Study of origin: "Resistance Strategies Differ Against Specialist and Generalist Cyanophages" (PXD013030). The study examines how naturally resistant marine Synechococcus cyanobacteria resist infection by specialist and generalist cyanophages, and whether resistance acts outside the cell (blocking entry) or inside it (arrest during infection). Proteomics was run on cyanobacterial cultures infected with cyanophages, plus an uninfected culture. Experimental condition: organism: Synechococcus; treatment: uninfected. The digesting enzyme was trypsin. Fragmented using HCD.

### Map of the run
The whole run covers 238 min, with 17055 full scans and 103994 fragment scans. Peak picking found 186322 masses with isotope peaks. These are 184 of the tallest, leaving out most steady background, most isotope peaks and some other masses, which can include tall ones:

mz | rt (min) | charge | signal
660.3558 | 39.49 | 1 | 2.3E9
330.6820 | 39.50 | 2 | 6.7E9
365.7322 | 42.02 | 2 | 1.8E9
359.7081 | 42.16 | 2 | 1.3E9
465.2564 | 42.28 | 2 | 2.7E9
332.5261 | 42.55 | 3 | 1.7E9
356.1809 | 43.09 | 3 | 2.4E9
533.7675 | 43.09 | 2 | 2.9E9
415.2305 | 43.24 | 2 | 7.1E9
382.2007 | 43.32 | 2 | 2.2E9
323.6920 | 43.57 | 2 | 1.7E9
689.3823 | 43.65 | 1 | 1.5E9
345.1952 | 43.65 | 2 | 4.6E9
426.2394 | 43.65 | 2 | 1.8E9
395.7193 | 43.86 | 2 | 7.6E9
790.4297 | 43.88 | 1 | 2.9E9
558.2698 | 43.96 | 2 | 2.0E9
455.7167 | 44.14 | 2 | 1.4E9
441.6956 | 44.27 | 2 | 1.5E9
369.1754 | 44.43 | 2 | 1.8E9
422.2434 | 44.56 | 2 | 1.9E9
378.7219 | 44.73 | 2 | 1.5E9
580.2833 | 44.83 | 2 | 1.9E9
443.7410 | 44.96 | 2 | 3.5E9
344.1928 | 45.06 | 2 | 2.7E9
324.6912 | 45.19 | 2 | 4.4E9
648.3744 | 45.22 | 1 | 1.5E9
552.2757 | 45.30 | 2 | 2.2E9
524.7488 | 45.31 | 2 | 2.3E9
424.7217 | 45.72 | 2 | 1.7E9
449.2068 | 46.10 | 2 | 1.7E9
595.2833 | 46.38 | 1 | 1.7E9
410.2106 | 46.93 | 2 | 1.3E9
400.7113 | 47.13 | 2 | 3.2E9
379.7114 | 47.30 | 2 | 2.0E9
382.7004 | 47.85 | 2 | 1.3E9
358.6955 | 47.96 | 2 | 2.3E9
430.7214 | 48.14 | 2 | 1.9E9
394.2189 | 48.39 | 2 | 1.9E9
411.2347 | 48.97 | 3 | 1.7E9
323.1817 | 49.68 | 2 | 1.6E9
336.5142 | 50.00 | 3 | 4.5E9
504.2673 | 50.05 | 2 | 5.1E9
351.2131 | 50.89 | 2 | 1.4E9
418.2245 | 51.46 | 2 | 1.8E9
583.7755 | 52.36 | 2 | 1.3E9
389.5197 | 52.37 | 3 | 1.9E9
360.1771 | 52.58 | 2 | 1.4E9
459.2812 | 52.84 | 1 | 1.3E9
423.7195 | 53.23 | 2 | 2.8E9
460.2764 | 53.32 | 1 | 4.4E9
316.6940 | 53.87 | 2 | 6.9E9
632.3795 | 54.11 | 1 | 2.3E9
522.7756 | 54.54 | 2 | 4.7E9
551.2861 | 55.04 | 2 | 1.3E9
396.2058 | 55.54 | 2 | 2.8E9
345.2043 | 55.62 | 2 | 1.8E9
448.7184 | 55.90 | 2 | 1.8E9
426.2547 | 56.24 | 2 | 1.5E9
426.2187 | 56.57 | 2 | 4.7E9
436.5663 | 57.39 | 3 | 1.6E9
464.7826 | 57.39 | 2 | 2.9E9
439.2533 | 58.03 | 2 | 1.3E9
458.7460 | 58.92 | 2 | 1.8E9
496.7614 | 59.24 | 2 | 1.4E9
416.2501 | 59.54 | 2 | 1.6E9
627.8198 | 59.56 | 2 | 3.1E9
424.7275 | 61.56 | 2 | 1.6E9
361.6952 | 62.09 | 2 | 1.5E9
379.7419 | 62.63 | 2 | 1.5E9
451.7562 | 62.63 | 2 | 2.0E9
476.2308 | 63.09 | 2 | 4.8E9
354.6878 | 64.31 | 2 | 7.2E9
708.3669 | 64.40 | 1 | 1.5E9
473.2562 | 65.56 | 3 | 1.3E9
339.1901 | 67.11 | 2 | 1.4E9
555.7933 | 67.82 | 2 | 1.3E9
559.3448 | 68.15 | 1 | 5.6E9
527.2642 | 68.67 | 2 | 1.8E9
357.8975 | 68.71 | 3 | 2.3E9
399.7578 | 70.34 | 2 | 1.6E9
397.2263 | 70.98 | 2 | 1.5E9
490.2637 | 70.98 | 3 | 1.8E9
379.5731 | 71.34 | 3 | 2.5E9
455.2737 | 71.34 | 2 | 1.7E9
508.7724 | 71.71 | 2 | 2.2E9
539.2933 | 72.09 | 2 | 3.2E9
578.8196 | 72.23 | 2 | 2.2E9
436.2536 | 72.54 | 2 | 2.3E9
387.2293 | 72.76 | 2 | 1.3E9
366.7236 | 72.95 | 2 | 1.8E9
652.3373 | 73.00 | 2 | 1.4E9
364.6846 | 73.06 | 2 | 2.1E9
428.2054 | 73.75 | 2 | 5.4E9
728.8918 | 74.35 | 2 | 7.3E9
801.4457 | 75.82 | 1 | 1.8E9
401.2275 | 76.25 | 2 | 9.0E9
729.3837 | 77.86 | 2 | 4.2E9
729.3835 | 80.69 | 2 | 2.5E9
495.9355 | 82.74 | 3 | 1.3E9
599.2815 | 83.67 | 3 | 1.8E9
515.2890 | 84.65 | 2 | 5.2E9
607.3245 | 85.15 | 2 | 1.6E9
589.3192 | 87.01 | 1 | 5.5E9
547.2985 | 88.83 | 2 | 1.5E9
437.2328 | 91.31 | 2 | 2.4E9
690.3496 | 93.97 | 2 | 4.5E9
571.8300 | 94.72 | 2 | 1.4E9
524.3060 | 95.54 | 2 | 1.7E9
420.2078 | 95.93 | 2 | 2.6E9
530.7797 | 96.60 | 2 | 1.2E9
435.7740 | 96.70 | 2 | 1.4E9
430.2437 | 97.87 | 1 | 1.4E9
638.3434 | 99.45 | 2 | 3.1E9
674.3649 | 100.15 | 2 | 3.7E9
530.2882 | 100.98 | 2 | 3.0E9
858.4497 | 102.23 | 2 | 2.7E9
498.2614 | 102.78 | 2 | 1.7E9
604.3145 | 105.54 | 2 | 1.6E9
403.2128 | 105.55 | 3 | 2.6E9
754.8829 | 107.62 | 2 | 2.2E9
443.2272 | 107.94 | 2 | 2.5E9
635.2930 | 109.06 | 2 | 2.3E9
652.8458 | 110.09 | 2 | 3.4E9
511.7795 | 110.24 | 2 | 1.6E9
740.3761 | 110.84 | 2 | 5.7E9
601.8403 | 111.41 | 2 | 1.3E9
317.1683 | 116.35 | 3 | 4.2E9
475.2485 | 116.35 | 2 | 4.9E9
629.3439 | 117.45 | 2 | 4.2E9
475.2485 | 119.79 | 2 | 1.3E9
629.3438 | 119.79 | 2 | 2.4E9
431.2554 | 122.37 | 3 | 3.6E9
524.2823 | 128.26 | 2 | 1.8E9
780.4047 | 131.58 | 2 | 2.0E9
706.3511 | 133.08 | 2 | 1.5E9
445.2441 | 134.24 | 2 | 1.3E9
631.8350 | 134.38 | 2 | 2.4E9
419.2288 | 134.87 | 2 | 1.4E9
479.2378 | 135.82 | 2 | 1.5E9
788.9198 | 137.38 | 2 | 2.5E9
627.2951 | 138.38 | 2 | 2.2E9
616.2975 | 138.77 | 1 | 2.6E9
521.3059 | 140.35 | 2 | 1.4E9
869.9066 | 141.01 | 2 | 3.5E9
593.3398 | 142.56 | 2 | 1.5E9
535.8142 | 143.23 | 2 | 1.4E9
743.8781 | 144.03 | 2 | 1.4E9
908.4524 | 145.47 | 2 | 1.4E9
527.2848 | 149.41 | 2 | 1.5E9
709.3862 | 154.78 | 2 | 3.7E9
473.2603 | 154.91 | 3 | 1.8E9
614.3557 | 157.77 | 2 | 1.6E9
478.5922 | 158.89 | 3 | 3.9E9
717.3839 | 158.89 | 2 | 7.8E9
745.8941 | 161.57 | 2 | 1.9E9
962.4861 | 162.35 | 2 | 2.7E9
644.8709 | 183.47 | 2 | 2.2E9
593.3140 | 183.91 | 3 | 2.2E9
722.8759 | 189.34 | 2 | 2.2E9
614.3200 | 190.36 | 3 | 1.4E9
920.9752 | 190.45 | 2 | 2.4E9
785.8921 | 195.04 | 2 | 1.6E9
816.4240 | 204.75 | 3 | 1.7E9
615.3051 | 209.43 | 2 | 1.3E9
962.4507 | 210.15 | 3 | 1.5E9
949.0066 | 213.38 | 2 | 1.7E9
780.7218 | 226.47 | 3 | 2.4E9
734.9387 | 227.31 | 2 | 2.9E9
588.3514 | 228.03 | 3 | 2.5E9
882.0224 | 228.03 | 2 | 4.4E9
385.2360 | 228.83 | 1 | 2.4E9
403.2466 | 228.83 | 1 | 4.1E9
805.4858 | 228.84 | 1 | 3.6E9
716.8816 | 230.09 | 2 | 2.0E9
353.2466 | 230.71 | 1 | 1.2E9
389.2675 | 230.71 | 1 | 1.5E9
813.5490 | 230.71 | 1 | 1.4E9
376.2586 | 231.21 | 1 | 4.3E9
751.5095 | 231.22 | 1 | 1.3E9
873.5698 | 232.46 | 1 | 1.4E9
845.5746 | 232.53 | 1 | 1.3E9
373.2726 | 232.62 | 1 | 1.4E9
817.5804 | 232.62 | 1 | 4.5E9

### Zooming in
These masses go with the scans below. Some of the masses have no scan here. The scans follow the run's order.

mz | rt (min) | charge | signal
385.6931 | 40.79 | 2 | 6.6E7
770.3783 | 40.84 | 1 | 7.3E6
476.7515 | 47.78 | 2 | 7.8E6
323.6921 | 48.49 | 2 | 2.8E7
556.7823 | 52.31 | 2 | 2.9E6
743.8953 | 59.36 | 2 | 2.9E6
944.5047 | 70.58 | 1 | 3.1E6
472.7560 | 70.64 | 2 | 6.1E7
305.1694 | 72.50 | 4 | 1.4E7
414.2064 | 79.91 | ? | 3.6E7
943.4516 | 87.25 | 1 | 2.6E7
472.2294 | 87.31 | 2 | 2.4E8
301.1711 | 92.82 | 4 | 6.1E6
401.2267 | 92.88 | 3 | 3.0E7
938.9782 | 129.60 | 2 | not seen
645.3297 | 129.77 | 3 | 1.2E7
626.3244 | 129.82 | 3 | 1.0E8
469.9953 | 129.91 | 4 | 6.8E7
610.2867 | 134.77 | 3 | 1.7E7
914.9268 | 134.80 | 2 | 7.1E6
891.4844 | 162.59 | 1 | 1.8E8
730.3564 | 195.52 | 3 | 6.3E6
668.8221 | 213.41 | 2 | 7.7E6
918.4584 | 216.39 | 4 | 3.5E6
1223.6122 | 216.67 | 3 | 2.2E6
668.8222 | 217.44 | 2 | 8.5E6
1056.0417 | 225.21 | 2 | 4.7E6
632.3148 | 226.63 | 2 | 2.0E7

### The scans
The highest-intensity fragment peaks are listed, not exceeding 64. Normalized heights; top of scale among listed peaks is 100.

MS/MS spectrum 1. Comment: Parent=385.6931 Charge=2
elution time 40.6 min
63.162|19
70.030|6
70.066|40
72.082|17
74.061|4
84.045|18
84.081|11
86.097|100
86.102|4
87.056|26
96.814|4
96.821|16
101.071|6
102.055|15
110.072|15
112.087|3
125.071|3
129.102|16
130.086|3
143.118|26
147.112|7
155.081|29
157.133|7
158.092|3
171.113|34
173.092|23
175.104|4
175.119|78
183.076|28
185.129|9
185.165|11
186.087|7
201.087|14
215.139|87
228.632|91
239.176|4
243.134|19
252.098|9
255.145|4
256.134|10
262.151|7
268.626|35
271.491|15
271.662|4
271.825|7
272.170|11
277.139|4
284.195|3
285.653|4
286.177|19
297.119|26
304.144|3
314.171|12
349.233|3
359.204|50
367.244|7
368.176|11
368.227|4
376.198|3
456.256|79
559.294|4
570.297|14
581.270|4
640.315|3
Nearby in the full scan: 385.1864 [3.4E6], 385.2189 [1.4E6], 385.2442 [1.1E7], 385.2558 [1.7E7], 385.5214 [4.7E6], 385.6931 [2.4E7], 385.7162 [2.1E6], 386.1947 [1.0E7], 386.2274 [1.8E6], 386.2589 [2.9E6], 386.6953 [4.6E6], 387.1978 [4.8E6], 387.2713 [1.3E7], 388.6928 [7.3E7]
Putative peptide: EANPPSR
ID confidence: 98%
Runners-up: none
Peak annotations: 228.632 y_4++, 456.256 y_4+, 175.119 y_1+, 359.204 y_3+, 70.066 immonium P, 183.076 b_2-H2O+, 297.119 b_3-H2O+, 87.056 immonium N, 173.092 a_2+, 84.045 immonium E-H2O, 102.055 a_1+, 201.087 b_2+, 570.297 y_5+, 262.151 y_2+, 186.087 int. AN, 285.653 y_5++, 277.139 y_5-NH3++, 158.092 y_1-NH3+, 112.087 immonium R-NH3

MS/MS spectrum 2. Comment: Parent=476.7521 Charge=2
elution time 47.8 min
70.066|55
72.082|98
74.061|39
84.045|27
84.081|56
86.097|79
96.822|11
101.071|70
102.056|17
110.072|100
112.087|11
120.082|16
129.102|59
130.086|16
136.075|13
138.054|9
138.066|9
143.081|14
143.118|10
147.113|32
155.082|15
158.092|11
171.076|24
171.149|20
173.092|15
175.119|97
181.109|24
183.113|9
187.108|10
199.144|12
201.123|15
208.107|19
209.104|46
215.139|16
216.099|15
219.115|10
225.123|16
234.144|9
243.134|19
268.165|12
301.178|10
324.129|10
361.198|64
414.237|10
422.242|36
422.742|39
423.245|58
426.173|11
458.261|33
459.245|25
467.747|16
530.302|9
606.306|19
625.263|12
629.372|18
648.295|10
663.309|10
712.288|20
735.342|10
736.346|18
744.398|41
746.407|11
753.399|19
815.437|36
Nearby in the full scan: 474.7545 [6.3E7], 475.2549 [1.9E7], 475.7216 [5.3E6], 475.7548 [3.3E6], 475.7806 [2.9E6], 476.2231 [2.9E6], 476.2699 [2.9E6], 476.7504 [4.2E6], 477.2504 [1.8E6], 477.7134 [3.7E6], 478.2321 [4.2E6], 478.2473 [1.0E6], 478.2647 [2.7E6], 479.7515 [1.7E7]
Putative peptide: HADVNLQR
ID confidence: 99%
Runners-up: none
Peak annotations: 110.072 immonium H, 72.082 immonium V, 175.119 y_1+, 86.097 immonium L/I, 101.071 immonium Q, 209.104 b_2+, 744.398 y_6+, 815.437 y_7+, 84.045 immonium Q-NH3, 181.109 a_2+, 629.372 y_5+, 467.747 prec-H2O++, 158.092 y_1-NH3+, 112.087 immonium R-NH3, 324.129 b_3+, 530.302 y_4+

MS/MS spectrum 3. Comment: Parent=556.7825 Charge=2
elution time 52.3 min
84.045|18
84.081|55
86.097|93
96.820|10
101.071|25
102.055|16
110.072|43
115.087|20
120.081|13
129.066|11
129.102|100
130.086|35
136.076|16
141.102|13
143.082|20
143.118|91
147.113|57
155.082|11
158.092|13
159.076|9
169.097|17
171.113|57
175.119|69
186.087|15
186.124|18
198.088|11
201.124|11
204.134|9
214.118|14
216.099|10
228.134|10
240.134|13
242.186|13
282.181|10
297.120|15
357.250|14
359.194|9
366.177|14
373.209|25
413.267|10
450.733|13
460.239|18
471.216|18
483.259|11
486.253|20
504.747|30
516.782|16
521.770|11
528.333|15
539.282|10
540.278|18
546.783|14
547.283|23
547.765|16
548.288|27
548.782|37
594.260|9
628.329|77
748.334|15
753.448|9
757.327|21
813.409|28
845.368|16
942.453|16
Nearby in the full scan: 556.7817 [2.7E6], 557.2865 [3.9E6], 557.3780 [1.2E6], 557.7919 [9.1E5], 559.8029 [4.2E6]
Putative peptide: GLEGQPASPEK
ID confidence: 99%
Runners-up: none
Peak annotations: 129.102 y_1-H2O+, 86.097 immonium L/I, 143.118 a_2+, 628.329 y_6+, 171.113 b_2+, 147.113 y_1+, 84.081 immonium K-NH3, 130.086 y_1-NH3+, 813.409 y_8+, 101.071 immonium Q, 373.209 y_3+, 460.239 y_4+, 84.045 immonium E-H2O, 102.055 immonium E, 942.453 y_9+

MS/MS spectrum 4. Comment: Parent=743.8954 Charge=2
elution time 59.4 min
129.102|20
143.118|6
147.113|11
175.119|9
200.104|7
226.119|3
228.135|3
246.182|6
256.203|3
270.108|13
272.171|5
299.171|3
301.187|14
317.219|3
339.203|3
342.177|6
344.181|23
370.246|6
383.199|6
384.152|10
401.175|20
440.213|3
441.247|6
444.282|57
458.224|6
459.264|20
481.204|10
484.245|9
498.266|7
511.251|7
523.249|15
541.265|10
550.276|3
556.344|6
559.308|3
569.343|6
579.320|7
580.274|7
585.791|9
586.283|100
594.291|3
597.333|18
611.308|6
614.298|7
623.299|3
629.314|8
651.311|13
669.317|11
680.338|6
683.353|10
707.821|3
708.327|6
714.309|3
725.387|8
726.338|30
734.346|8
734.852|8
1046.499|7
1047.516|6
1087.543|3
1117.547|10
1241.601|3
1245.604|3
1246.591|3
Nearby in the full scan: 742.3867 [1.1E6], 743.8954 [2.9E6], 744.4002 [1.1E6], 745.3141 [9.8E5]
Putative peptide: KLQAGEDSGAAAAAVK
ID confidence: 90%
Runners-up: none
Peak annotations: 129.102 y_1-H2O+, 147.113 y_1+, 1117.547 y_13+, 541.265 b_12-H2O++, 585.791 b_13++, 1046.499 y_12+, 614.298 y_14-H2O++, 370.246 b_3+, 246.182 y_2+, 623.299 y_14++, 1241.601 b_14+, 550.276 b_12++, 1245.604 y_14+, 317.219 y_3+

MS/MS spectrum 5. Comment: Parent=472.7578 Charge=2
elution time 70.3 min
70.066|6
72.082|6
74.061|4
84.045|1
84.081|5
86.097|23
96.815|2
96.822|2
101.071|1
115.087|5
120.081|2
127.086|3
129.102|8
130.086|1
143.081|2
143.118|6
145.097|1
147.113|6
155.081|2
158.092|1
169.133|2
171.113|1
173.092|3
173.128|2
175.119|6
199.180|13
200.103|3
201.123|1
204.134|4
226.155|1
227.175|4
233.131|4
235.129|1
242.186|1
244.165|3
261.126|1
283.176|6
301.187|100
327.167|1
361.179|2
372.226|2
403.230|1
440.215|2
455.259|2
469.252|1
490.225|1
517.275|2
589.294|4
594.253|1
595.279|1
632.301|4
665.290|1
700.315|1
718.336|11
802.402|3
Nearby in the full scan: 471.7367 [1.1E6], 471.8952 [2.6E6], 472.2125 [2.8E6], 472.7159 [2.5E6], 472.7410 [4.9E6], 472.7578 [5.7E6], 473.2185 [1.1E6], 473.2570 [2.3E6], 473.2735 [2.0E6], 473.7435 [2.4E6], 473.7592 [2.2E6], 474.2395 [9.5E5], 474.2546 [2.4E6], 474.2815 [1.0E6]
Putative peptide: LIEVEGER
ID confidence: 99%
Runners-up: none
Peak annotations: 86.097 immonium L/I, 199.180 a_2+, 718.336 y_6+, 175.119 y_1+, 72.082 immonium V, 227.175 b_2+, 589.294 y_5+, 361.179 y_3+, 158.092 y_1-NH3+, 490.225 y_4+, 84.045 immonium E-H2O

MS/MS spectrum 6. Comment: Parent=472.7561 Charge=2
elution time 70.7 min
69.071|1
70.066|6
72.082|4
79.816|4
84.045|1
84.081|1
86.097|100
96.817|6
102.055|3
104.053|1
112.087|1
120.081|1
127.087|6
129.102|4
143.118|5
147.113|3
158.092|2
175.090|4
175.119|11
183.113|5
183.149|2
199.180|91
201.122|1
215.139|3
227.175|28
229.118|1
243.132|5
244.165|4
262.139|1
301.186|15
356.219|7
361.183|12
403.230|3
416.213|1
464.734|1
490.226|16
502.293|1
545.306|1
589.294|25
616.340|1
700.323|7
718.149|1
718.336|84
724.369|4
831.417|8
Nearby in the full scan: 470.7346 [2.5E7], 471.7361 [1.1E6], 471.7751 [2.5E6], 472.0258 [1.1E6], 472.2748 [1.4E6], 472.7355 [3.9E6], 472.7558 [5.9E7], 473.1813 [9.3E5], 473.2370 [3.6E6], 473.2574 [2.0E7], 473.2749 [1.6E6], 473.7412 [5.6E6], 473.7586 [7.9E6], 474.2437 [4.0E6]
The same precursor as scan 5 and at about the same time. Recurring here: that scan's b_2+, y_1+, y_3+, y_4+, y_5+ and y_6+.
Putative peptide: LIEVEGER
ID confidence: 99%
Runners-up: none
Peak annotations: 86.097 immonium L/I, 199.180 a_2+, 718.336 y_6+, 227.175 b_2+, 589.294 y_5+, 490.226 y_4+, 361.183 y_3+, 175.119 y_1+, 831.417 y_7+, 700.323 y_6-H2O+, 356.219 b_3+, 243.132 int. IE, 72.082 immonium V, 215.139 int. IE-CO, 102.055 immonium E, 158.092 y_1-NH3+, 84.045 immonium E-H2O, 416.213 y_7++, 229.118 int. EV, 112.087 immonium R-NH3, 201.122 int. EV-CO

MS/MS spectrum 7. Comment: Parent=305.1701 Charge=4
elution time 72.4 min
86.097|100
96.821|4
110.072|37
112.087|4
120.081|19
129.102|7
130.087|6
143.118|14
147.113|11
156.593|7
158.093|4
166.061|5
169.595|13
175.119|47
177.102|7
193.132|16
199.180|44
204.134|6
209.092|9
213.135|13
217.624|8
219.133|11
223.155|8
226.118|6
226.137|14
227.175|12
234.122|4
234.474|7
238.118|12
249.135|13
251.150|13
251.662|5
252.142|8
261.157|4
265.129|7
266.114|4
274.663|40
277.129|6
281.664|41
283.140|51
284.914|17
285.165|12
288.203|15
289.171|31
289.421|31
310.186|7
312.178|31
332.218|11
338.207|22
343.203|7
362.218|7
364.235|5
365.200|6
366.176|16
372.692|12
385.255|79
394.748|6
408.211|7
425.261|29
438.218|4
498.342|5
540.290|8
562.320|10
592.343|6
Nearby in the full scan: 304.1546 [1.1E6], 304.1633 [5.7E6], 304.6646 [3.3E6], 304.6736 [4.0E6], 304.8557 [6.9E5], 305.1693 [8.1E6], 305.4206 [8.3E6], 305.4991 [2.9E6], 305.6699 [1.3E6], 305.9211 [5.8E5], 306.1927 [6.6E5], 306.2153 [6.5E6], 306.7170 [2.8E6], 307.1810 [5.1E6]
Putative peptide: KN(-nh3)GM(ox)LLHIHR
ID confidence: 75%
Runners-up: none
Peak annotations: 86.097 immonium L/I, 283.140 b_3+, 175.119 y_1+, 199.180 int. LL-CO, 281.664 y_4++, 110.072 immonium H, 312.178 y_2+, 289.421 prec-CH4SO++++ iso1, 289.171 prec-CH4SO++++, 425.261 y_3+, 338.207 y_5++, 366.176 b_4-CH4SO+, 251.150 int. LH, 213.135 y_3++, 227.175 int. LL, 562.320 y_4+, 209.092 b_2-NH3+, 223.155 int. LH-CO, 265.129 b_3-H2O+, 156.593 y_2++, 592.343 b_6-CH4SO+, 394.748 y_6++, 226.118 b_2+, 364.235 int. LLH, 158.093 y_1-NH3+, 266.114 b_3-NH3+, 112.087 immonium R-NH3

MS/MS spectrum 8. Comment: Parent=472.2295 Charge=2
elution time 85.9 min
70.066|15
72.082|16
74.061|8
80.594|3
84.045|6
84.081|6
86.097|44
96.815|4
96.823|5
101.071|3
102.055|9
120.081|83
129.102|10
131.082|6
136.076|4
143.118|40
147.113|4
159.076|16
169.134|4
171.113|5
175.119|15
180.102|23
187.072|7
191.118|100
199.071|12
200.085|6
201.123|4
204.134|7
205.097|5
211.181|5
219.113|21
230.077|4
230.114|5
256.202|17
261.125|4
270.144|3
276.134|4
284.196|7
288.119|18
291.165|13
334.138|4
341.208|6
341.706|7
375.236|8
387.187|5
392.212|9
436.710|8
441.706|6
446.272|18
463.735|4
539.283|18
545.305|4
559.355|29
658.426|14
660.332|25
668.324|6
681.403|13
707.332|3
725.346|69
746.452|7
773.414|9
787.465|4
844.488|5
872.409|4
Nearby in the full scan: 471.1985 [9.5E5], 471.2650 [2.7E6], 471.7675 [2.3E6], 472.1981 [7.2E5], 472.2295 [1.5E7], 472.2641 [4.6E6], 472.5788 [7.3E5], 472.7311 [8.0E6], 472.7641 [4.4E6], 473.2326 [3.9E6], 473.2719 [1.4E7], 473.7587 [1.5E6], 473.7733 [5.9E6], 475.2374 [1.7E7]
Putative peptide: AFGEFTSGK
ID confidence: 99%
Runners-up: none
Peak annotations: 191.118 a_2+, 120.081 immonium F, 725.346 y_7+, 219.113 b_2+, 539.283 y_5+, 159.076 int. GE-CO, 291.165 y_3+, 129.102 y_1-H2O+, 392.212 y_4+, 102.055 immonium E, 74.061 immonium T, 436.710 y_8++, 204.134 y_2+, 187.072 int. GE, 84.081 immonium K-NH3, 84.045 immonium E-H2O, 668.324 y_6+, 205.097 int. FG, 276.134 b_3+, 872.409 y_8+, 147.113 y_1+, 334.138 int. FGE, 707.332 y_7-H2O+, 270.144 y_5++

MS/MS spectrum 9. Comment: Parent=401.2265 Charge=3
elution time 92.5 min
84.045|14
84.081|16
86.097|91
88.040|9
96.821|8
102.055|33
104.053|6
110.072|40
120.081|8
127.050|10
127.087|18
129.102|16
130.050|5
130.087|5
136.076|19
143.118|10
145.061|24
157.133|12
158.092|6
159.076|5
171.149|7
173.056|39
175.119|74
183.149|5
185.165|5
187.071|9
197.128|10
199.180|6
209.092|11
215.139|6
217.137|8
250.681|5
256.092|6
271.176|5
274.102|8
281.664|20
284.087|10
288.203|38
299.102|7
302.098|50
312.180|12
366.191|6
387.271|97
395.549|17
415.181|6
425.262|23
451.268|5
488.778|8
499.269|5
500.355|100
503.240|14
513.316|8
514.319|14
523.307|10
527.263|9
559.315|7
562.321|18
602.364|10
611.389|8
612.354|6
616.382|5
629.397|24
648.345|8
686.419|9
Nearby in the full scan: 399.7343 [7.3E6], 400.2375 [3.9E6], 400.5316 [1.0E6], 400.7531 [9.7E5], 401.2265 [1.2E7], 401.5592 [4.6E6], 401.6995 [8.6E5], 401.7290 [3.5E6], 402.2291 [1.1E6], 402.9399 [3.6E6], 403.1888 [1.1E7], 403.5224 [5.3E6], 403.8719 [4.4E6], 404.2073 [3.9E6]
Putative peptide: KN(-nh3)GMLLHIHR
ID confidence: 75%
Runners-up: none
Peak annotations: 86.097 immonium L/I, 175.119 y_1+, 110.072 immonium H, 425.262 y_3+, 281.664 y_4++, 562.321 y_4+, 395.549 prec-NH3+++, 84.081 immonium K-NH3, 312.180 y_2+, 209.092 b_2-NH3+, 527.263 b_5+, 488.778 y_8++, 104.053 immonium M, 158.092 y_1-NH3+, 499.269 a_5+

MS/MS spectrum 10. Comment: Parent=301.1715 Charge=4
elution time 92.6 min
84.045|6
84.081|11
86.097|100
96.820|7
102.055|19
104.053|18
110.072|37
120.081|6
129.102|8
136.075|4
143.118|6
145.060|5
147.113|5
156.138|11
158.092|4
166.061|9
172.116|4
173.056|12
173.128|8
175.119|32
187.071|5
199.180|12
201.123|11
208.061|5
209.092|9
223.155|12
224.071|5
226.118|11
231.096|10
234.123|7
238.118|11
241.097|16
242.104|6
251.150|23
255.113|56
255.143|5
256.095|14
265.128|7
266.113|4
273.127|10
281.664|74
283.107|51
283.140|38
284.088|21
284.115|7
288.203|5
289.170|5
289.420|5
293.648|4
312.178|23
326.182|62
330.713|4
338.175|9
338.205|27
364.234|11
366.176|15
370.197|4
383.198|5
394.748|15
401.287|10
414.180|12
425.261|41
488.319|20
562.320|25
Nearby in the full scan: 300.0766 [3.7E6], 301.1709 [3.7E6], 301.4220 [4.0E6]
Putative peptide: KN(-nh3)GMLLHIHR
ID confidence: 70%
Runners-up: none
Peak annotations: 86.097 immonium L/I, 281.664 y_4++, 425.261 y_3+, 283.140 b_3+, 110.072 immonium H, 175.119 y_1+, 338.205 y_5++, 562.320 y_4+, 251.150 int. LH, 312.178 y_2+, 104.053 immonium M, 394.748 y_6++, 414.180 b_4+, 223.155 int. LH-CO, 364.234 int. LLH, 84.081 immonium K-NH3, 226.118 b_2+, 209.092 b_2-NH3+, 265.128 b_3-H2O+, 255.143 a_3+, 266.113 b_3-NH3+, 158.092 y_1-NH3+

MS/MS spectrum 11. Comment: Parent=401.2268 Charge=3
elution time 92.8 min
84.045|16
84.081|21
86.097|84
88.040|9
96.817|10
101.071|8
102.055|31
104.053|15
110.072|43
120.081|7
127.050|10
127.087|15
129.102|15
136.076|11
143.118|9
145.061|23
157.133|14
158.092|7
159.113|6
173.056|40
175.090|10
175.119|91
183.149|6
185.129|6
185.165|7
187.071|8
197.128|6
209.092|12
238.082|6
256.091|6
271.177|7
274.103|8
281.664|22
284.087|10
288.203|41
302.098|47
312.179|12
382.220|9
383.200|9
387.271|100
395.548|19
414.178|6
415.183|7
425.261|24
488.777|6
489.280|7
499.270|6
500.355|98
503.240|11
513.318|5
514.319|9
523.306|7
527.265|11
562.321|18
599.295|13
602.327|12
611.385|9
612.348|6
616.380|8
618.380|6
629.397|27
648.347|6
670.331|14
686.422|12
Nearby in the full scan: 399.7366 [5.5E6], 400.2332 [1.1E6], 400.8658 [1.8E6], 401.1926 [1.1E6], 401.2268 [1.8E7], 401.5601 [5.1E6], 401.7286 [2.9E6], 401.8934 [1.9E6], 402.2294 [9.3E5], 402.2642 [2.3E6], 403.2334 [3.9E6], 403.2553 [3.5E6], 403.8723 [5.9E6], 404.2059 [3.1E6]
Putative peptide: KN(-nh3)GMLLHIHR
ID confidence: 75%
Runners-up: none
Peak annotations: 175.119 y_1+, 86.097 immonium L/I, 110.072 immonium H, 425.261 y_3+, 281.664 y_4++, 84.081 immonium K-NH3, 395.548 prec-NH3+++, 562.321 y_4+, 104.053 immonium M, 312.179 y_2+, 209.092 b_2-NH3+, 527.265 b_5+, 489.280 y_8++ iso1, 158.092 y_1-NH3+, 488.777 y_8++, 414.178 b_4+, 499.270 a_5+

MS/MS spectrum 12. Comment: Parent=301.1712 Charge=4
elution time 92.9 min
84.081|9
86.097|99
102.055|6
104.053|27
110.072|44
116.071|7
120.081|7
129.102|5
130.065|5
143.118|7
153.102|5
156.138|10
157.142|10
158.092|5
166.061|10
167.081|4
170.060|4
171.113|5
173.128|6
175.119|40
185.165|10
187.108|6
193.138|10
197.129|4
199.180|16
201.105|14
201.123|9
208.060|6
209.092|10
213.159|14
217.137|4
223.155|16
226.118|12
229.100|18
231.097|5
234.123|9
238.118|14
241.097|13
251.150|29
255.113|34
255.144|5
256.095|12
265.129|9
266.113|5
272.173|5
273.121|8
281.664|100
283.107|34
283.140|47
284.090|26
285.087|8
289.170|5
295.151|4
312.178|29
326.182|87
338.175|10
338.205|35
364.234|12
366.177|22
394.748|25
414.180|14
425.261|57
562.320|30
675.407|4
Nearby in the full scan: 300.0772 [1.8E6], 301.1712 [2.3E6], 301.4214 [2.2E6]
Putative peptide: KN(-nh3)GMLLHIHR
ID confidence: 75%
Runners-up: none
Peak annotations: 281.664 y_4++, 86.097 immonium L/I, 425.261 y_3+, 283.140 b_3+, 110.072 immonium H, 175.119 y_1+, 338.205 y_5++, 562.320 y_4+, 251.150 int. LH, 312.178 y_2+, 104.053 immonium M, 394.748 y_6++, 223.155 int. LH-CO, 414.180 b_4+, 226.118 b_2+, 364.234 int. LLH, 209.092 b_2-NH3+, 265.129 b_3-H2O+, 84.081 immonium K-NH3, 255.144 a_3+, 266.113 b_3-NH3+, 158.092 y_1-NH3+, 675.407 y_5+, 295.151 y_2-NH3+

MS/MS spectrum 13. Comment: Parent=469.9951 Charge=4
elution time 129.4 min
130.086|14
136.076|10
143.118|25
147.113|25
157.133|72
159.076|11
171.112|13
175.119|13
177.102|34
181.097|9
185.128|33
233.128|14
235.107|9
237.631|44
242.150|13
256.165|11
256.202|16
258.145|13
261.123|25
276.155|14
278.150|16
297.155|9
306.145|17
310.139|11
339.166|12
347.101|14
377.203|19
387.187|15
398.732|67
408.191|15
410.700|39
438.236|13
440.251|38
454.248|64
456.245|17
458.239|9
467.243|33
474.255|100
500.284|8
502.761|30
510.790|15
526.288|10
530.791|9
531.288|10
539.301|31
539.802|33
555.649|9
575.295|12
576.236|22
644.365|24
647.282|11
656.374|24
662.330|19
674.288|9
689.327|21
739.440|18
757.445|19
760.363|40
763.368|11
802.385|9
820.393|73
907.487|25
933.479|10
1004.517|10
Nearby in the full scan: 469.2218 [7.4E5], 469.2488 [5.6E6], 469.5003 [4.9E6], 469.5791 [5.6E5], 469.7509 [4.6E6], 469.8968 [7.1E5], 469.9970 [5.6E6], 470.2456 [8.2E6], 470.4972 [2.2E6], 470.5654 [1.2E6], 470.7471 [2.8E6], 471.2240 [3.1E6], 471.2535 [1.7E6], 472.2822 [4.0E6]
Putative peptide: TKC(cam)DALAIAIGTSHGAYK
ID confidence: 99%
Runners-up: none
Peak annotations: 820.393 y_8+, 760.363 b_7+, 410.700 y_8++, 467.243 y_9++, 502.761 y_10++, 147.113 y_1+, 576.236 b_5+, 689.327 b_6+, 662.330 y_6+, 347.101 int. C(cam)DA, 130.086 y_1-NH3+, 438.236 y_4+, 242.150 int. AIG, 575.295 y_5+, 763.368 y_7+, 256.165 int. ALA, 1004.517 y_10+, 136.076 immonium Y, 933.479 y_9+, 458.239 y_9-H2O++, 802.385 y_8-H2O+

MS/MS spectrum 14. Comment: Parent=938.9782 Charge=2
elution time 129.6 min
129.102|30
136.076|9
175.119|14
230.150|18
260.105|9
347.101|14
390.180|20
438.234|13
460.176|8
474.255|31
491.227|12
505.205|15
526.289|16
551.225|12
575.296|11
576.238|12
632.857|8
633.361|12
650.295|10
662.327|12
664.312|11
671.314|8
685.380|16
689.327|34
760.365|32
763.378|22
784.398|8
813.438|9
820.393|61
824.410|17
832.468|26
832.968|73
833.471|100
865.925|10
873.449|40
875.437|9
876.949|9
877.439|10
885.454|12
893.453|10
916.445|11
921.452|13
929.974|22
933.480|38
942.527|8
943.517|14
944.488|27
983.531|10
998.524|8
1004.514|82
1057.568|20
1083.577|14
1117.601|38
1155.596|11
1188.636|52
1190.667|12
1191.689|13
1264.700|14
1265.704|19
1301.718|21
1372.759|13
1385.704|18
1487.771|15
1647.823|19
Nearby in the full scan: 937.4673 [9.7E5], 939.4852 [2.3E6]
Same neutral mass as scan 13, at another charge and at about the same time. Recurring here: scan 13's b_7+, y_4+, y_5+, y_6+, y_7+, y_8+, y_9+ and y_10+.
Putative peptide: TKC(cam)DALAIAIGTSHGAYK
ID confidence: 99%
Runners-up: none
Peak annotations: 1004.514 y_10+, 820.393 y_8+, 1188.636 y_12+, 873.449 b_8+, 933.480 y_9+, 1117.601 y_11+, 689.327 b_6+, 760.365 b_7+, 129.102 y_1-H2O+, 944.488 b_9+, 763.378 y_7+, 929.974 prec-H2O++, 1301.718 y_13+, 390.180 b_3+, 1057.568 b_10+, 1647.823 y_16+, 230.150 b_2+, 824.410 y_16++, 505.205 b_4+, 1487.771 y_15+, 347.101 int. C(cam)DA, 438.234 y_4+, 1372.759 y_14+, 662.327 y_6+, 576.238 b_5+, 575.296 y_5+, 916.445 y_9-NH3+, 865.925 b_17++, 136.076 immonium Y, 784.398 b_16++, 671.314 b_6-H2O+

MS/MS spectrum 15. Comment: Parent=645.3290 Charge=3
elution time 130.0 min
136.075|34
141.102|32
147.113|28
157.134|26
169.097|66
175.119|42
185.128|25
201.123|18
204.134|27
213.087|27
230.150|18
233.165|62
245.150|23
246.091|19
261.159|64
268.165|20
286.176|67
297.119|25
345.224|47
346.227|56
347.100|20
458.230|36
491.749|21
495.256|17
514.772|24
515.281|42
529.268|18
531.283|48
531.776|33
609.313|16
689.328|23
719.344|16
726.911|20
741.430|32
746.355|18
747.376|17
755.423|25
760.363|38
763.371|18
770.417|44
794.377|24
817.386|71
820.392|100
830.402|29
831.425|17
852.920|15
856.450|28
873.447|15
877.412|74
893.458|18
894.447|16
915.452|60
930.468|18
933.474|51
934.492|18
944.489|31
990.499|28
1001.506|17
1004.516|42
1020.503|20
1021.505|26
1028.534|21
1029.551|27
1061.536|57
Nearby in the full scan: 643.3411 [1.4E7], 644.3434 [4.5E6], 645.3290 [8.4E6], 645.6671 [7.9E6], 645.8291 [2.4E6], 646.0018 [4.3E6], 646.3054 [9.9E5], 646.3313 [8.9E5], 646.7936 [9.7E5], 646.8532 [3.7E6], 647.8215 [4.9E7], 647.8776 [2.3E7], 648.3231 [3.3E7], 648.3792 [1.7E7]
Putative peptide: TKC(cam)DALAIAIGTSHGAYK(cam)
ID confidence: 45%
Runners-up: TKC(cam)DALAIAIGTSH(cam)GAYK 10%
Peak annotations (top candidate): 820.392 y_7+, 877.412 y_8+, 1061.536 y_10+, 760.363 b_7+, 136.075 immonium Y, 944.489 b_9+, 990.499 y_9+, 204.134 y_1+, 689.328 b_6+, 347.100 int. C(cam)DA, 230.150 b_2+, 495.256 y_4+, 719.344 y_6+, 852.920 y_16++, 873.447 b_8+

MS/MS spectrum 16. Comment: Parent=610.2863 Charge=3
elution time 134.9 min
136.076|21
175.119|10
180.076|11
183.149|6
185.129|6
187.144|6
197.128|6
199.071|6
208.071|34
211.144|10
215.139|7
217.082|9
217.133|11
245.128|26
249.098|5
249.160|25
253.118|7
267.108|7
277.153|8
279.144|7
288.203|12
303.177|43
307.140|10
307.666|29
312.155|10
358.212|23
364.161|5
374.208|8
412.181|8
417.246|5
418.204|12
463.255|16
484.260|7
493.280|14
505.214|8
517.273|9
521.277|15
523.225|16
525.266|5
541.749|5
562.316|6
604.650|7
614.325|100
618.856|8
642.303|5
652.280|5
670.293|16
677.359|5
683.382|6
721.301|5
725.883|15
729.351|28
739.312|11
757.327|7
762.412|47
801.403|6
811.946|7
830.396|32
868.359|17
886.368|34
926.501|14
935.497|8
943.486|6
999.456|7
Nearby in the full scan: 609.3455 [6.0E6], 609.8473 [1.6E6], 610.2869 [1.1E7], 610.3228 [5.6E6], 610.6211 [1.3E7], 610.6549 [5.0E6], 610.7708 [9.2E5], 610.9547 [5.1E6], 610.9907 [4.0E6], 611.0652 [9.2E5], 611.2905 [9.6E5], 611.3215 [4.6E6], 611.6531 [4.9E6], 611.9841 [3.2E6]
Putative peptide: EHANAFSELTDPVDQR
ID confidence: 99%
Runners-up: none
Peak annotations: 614.325 y_5+, 303.177 y_2+, 886.368 b_8+, 830.396 y_7+, 307.666 y_5++, 729.351 y_6+, 868.359 b_8-H2O+, 523.225 b_5+, 670.293 b_6+, 418.204 y_3+, 739.312 b_7-H2O+, 175.119 y_1+, 312.155 int. DPV, 517.273 y_4+, 217.082 int. SE, 505.214 b_5-H2O+, 215.139 int. LT, 999.456 b_9+, 757.327 b_7+, 267.108 b_2+, 199.071 int. SE-H2O, 187.144 int. LT-CO, 197.128 int. PV, 943.486 y_8+, 652.280 b_6-H2O+, 642.303 a_6+, 541.749 b_10-H2O++, 249.098 b_2-H2O+

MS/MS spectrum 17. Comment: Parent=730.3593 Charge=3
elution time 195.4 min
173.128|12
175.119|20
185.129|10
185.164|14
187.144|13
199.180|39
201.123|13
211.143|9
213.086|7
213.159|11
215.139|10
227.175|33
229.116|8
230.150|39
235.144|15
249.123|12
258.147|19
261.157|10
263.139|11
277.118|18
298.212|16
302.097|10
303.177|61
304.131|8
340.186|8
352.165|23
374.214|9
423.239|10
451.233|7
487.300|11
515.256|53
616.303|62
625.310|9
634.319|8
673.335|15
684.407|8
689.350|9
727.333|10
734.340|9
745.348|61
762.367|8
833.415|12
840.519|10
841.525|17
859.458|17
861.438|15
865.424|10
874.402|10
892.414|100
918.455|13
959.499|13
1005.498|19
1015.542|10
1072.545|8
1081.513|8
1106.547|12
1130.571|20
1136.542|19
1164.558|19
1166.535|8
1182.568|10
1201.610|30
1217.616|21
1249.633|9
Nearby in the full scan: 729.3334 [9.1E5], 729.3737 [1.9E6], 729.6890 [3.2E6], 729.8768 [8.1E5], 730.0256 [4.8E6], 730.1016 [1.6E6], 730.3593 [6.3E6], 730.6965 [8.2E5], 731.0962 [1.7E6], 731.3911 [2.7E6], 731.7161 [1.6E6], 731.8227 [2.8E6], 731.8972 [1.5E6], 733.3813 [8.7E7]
Putative peptide: LLAYGEDVGYTIFETPDQR with an M+2 precursor
ID confidence: 99%
Runners-up: none
Peak annotations: 892.414 y_7+, 616.303 y_5+, 303.177 y_2+, 745.348 y_6+, 515.256 y_4+, 199.180 a_2+, 227.175 b_2+, 175.119 y_1+, 1005.498 y_8+, 1164.558 b_11-H2O+, 277.118 int. FE, 298.212 b_3+, 861.438 b_8+, 918.455 b_9+, 187.144 int. TI-CO, 1106.547 y_9+, 249.123 int. FE-CO, 185.129 int. LA, 727.333 y_6-H2O+, 874.402 y_7-H2O+, 215.139 int. TI, 302.097 int. GED, 1182.568 b_11+, 762.367 b_7+, 1081.513 b_10+, 213.086 int. PD

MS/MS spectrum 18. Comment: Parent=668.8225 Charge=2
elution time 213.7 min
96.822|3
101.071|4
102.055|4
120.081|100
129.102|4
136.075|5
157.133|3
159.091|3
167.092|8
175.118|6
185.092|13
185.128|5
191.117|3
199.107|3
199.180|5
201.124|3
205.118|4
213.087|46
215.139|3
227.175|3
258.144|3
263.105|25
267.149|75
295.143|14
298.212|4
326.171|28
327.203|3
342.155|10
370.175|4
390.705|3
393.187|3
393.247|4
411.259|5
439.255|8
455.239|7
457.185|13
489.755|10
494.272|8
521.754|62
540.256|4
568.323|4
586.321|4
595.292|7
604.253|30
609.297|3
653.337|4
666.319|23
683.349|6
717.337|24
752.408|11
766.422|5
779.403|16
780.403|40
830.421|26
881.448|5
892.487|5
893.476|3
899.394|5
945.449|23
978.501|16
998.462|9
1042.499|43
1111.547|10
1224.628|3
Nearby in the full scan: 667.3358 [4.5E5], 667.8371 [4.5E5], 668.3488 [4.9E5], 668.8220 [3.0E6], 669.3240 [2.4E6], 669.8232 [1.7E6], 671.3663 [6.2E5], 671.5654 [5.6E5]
Putative peptide: FFPDLLFH(cam)PM(ox)
ID confidence: 80%
Runners-up: FFPDLLFH(cam)P(ox)M 10%
Peak annotations (top candidate): 120.081 immonium F, 267.149 a_2+, 521.754 y_8++, 213.087 int. PD, 1042.499 y_8+, 780.403 int. PDLLFH(cam), 604.253 y_4+, 326.171 int. PDL, 830.421 y_6+, 263.105 y_2+, 717.337 y_5+, 945.449 y_7+, 978.501 y_8-CH4SO+, 295.143 b_2+, 185.092 int. PD-CO, 457.185 y_3+, 489.755 y_8-CH4SO++, 342.155 int. FH(cam), 439.255 int. PDLL, 595.292 y_9++, 455.239 int. LFH(cam), 766.422 y_6-CH4SO+, 881.448 y_7-CH4SO+, 199.180 int. LL-CO, 568.323 int. LLFH(cam), 586.321 int. PDLLF, 653.337 y_5-CH4SO+, 540.256 y_4-CH4SO+, 102.055 y_1-CH4SO+, 199.107 y_2-CH4SO+, 227.175 int. LL, 393.187 y_3-CH4SO+

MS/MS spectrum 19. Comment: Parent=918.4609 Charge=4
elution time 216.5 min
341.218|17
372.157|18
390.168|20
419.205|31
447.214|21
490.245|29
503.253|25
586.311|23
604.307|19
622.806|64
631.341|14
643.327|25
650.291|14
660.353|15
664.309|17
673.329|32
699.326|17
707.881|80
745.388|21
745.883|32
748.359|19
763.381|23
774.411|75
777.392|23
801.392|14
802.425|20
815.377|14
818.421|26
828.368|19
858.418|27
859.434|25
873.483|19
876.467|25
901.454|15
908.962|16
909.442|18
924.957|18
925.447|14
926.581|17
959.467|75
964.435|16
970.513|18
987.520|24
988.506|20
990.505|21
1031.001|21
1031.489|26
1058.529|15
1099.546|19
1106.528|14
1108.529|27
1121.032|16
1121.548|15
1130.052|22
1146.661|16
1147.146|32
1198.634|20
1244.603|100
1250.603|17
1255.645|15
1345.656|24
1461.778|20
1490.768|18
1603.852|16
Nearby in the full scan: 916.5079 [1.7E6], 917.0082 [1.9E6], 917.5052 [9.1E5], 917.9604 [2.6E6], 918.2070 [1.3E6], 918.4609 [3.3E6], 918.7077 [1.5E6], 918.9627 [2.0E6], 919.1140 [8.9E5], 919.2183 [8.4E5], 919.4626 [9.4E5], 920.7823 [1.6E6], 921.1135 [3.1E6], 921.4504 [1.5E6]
Putative peptide: AVGFGDEDFGKPILGIANGYSTITPC(cam)NVGLNDLSR with an M+3 precursor
ID confidence: 55%
Runners-up: none
Peak annotations: 1244.603 y_11+, 774.411 y_7+, 622.806 y_11++, 673.329 y_12++, 987.520 y_9+, 1345.656 y_12+, 873.483 y_8+, 604.307 y_5+, 924.957 y_17-H2O++, 901.454 b_18++, 925.447 y_17-NH3++

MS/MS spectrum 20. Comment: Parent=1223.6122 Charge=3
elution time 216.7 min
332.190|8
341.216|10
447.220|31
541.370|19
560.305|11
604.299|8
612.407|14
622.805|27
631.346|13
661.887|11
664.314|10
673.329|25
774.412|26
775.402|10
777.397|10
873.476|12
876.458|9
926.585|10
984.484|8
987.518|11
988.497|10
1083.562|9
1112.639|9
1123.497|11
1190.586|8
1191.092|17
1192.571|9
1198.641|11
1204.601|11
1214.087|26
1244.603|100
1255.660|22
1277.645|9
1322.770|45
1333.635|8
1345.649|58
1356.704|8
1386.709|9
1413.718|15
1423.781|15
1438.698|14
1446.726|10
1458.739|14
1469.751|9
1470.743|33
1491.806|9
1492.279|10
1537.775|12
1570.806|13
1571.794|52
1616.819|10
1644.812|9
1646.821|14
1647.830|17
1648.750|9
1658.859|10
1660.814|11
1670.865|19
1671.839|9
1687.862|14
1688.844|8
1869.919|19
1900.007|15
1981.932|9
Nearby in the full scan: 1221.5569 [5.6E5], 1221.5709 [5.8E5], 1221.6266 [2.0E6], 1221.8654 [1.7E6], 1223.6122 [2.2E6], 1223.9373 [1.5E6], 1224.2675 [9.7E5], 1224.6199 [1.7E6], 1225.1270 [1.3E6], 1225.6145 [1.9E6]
Putative peptide: AVGFGDEDFGKPILGIANGYSTITPC(cam)NVGLNDLSR with an M+1 precursor
ID confidence: 70%
Runners-up: AVGFGDEDFGKPILGIAN(deam)GYSTITPC(cam)NVGLNDLSR 20%
Peak annotations (top candidate): 1244.603 y_11+, 1345.649 y_12+, 622.805 y_11++, 774.412 y_7+, 673.329 y_12++, 1647.830 y_15+ iso1, 1687.862 b_17+, 1458.739 y_13+, 1646.821 y_15+, 1438.698 b_28-H2O++, 873.476 y_8+, 987.518 y_9+, 1123.497 b_11+, 1446.726 b_14+, 1616.819 b_16+, 664.314 y_12-H2O++, 1356.704 y_26-H2O++, 1333.635 b_13+, 604.299 y_5+

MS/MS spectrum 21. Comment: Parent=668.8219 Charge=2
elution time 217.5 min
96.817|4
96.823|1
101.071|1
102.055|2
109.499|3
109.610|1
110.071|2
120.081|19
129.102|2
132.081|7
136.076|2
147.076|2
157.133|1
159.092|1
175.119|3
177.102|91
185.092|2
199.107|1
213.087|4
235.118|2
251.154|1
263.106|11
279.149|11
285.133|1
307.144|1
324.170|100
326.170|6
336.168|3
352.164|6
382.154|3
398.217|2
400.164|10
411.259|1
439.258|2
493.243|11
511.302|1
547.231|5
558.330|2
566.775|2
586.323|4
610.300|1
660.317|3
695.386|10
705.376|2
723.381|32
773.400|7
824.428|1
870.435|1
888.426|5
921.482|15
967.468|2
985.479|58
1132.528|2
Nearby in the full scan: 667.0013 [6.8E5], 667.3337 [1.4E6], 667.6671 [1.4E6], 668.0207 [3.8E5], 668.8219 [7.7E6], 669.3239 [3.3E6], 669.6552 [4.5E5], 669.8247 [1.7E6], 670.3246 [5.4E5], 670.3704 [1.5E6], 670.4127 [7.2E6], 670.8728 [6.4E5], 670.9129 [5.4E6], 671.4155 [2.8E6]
Putative peptide: (cam)-FFPDLLFHPM(ox)
ID confidence: 75%
Runners-up: (cam)-FFPDLLFHP(ox)M 10%
Peak annotations (top candidate): 324.170 a_2+, 177.102 a_1+, 985.479 y_8+, 723.381 int. PDLLFH, 120.081 immonium F, 921.482 y_8-CH4SO+, 263.106 y_2+, 493.243 y_8++, 400.164 y_3+, 773.400 y_6+, 326.170 int. PDL, 352.164 b_2+, 547.231 y_4+, 888.426 y_7+, 586.323 int. PDLLF, 213.087 int. PD, 336.168 y_3-CH4SO+, 660.317 y_5+, 382.154 y_3-H2O+, 967.468 y_8-H2O+, 566.775 y_9++, 398.217 int. LFH, 110.071 immonium H, 185.092 int. PD-CO, 235.118 int. HP, 102.055 y_1-CH4SO+, 285.133 int. FH, 199.107 y_2-CH4SO+, 511.302 int. LLFH, 824.428 y_7-CH4SO+

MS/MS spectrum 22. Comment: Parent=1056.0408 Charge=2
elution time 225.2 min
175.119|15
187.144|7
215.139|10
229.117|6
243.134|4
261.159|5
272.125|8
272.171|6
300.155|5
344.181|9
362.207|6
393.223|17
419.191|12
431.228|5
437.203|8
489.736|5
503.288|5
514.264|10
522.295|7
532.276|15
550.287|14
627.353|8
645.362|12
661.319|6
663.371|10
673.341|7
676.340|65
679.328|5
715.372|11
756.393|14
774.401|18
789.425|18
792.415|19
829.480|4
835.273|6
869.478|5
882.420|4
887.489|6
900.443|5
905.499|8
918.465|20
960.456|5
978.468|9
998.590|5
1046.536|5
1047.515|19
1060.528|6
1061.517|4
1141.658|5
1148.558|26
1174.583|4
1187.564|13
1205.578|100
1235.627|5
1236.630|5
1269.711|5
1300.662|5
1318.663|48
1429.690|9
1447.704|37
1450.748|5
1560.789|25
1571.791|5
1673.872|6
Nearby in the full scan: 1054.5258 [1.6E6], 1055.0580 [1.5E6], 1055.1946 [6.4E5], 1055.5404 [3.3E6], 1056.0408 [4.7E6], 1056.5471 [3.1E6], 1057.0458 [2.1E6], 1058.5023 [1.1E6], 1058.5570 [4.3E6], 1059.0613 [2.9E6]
Putative peptide: TSTFLLEIGTEELPADFAR with an M+1 precursor
ID confidence: 99%
Runners-up: none
Peak annotations: 1205.578 y_11+, 676.340 y_6+, 1318.663 y_12+, 1447.704 y_13+, 1148.558 y_10+, 1560.789 y_14+, 918.465 y_8+, 1047.515 y_9+, 792.415 b_7+, 774.401 b_7-H2O+, 789.425 y_7+, 393.223 y_3+, 532.276 b_5-H2O+, 175.119 y_1+, 550.287 b_5+, 1187.564 y_11-H2O+, 645.362 b_6-H2O+, 419.191 b_4-H2O+, 663.371 b_6+, 215.139 int. LE-CO, 1429.690 y_13-H2O+, 437.203 b_4+, 905.499 b_8+, 272.125 b_3-H2O+, 522.295 a_5+, 887.489 b_8-H2O+, 362.207 int. TFL, 1673.872 y_15+, 300.155 int. EIG, 1300.662 y_12-H2O+, 1046.536 prec-H2O++, 503.288 int. FLLE, 261.159 int. FL, 243.134 int. LE

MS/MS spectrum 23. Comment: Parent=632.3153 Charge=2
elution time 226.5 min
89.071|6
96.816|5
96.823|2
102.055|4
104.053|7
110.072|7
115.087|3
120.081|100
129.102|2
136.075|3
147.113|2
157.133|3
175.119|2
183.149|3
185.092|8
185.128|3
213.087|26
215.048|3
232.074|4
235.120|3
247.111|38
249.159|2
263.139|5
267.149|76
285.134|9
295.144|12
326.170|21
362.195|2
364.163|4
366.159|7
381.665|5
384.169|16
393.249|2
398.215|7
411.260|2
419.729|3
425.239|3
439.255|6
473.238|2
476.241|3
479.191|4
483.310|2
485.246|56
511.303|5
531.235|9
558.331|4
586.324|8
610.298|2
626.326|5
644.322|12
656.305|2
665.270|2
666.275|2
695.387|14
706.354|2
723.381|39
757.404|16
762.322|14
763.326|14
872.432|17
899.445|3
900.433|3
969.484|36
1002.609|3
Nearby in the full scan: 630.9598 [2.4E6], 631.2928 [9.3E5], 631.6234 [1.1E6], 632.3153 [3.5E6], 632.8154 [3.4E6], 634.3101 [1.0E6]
Putative peptide: FFPDLLFHPM
ID confidence: 99%
Runners-up: none
Peak annotations: 120.081 immonium F, 267.149 a_2+, 485.246 y_8++, 723.381 int. PDLLFH, 247.111 y_2+, 969.484 y_8+, 213.087 int. PD, 326.170 int. PDL, 872.432 y_7+, 384.169 y_3+, 757.404 y_6+, 644.322 y_5+, 295.144 b_2+, 531.235 y_4+, 285.134 int. FH, 185.092 int. PD-CO, 586.324 int. PDLLF, 366.159 y_3-H2O+, 110.072 immonium H, 398.215 int. LFH, 104.053 immonium M, 439.255 int. PDLL, 511.303 int. LLFH, 235.120 int. HP, 476.241 y_8-H2O++, 473.238 int. FPDL

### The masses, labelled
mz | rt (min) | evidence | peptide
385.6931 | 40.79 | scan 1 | EANPPSR
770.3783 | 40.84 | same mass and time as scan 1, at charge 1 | EANPPSR
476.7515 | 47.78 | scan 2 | HADVNLQR
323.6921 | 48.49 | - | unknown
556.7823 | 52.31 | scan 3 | GLEGQPASPEK
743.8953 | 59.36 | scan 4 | KLQAGEDSGAAAAAVK
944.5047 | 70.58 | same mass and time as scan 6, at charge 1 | LIEVEGER
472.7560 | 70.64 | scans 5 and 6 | LIEVEGER
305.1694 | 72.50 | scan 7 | KN(-nh3)GM(ox)LLHIHR (uncertain)
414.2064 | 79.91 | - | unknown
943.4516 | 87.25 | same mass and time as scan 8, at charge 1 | AFGEFTSGK
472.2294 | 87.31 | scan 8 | AFGEFTSGK
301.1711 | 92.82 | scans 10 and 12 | KN(-nh3)GMLLHIHR (uncertain)
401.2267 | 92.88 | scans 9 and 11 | KN(-nh3)GMLLHIHR (uncertain)
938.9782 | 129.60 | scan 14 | TKC(cam)DALAIAIGTSHGAYK
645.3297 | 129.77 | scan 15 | TKC(cam)DALAIAIGTSHGAYK(cam) (only a guess)
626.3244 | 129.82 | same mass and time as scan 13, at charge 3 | TKC(cam)DALAIAIGTSHGAYK
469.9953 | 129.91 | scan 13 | TKC(cam)DALAIAIGTSHGAYK
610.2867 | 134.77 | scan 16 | EHANAFSELTDPVDQR
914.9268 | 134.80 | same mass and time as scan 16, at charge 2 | EHANAFSELTDPVDQR
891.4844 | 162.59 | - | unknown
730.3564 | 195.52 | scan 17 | LLAYGEDVGYTIFETPDQR with an M+2 precursor
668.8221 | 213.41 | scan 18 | FFPDLLFH(cam)PM(ox) (site uncertain)
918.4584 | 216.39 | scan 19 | AVGFGDEDFGKPILGIANGYSTITPC(cam)NVGLNDLSR with an M+3 precursor (uncertain)
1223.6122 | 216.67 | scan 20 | AVGFGDEDFGKPILGIANGYSTITPC(cam)NVGLNDLSR with an M+1 precursor (uncertain)
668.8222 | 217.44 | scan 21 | (cam)-FFPDLLFHPM(ox) (site uncertain)
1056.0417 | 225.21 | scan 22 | TSTFLLEIGTEELPADFAR with an M+1 precursor
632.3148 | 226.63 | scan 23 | FFPDLLFHPM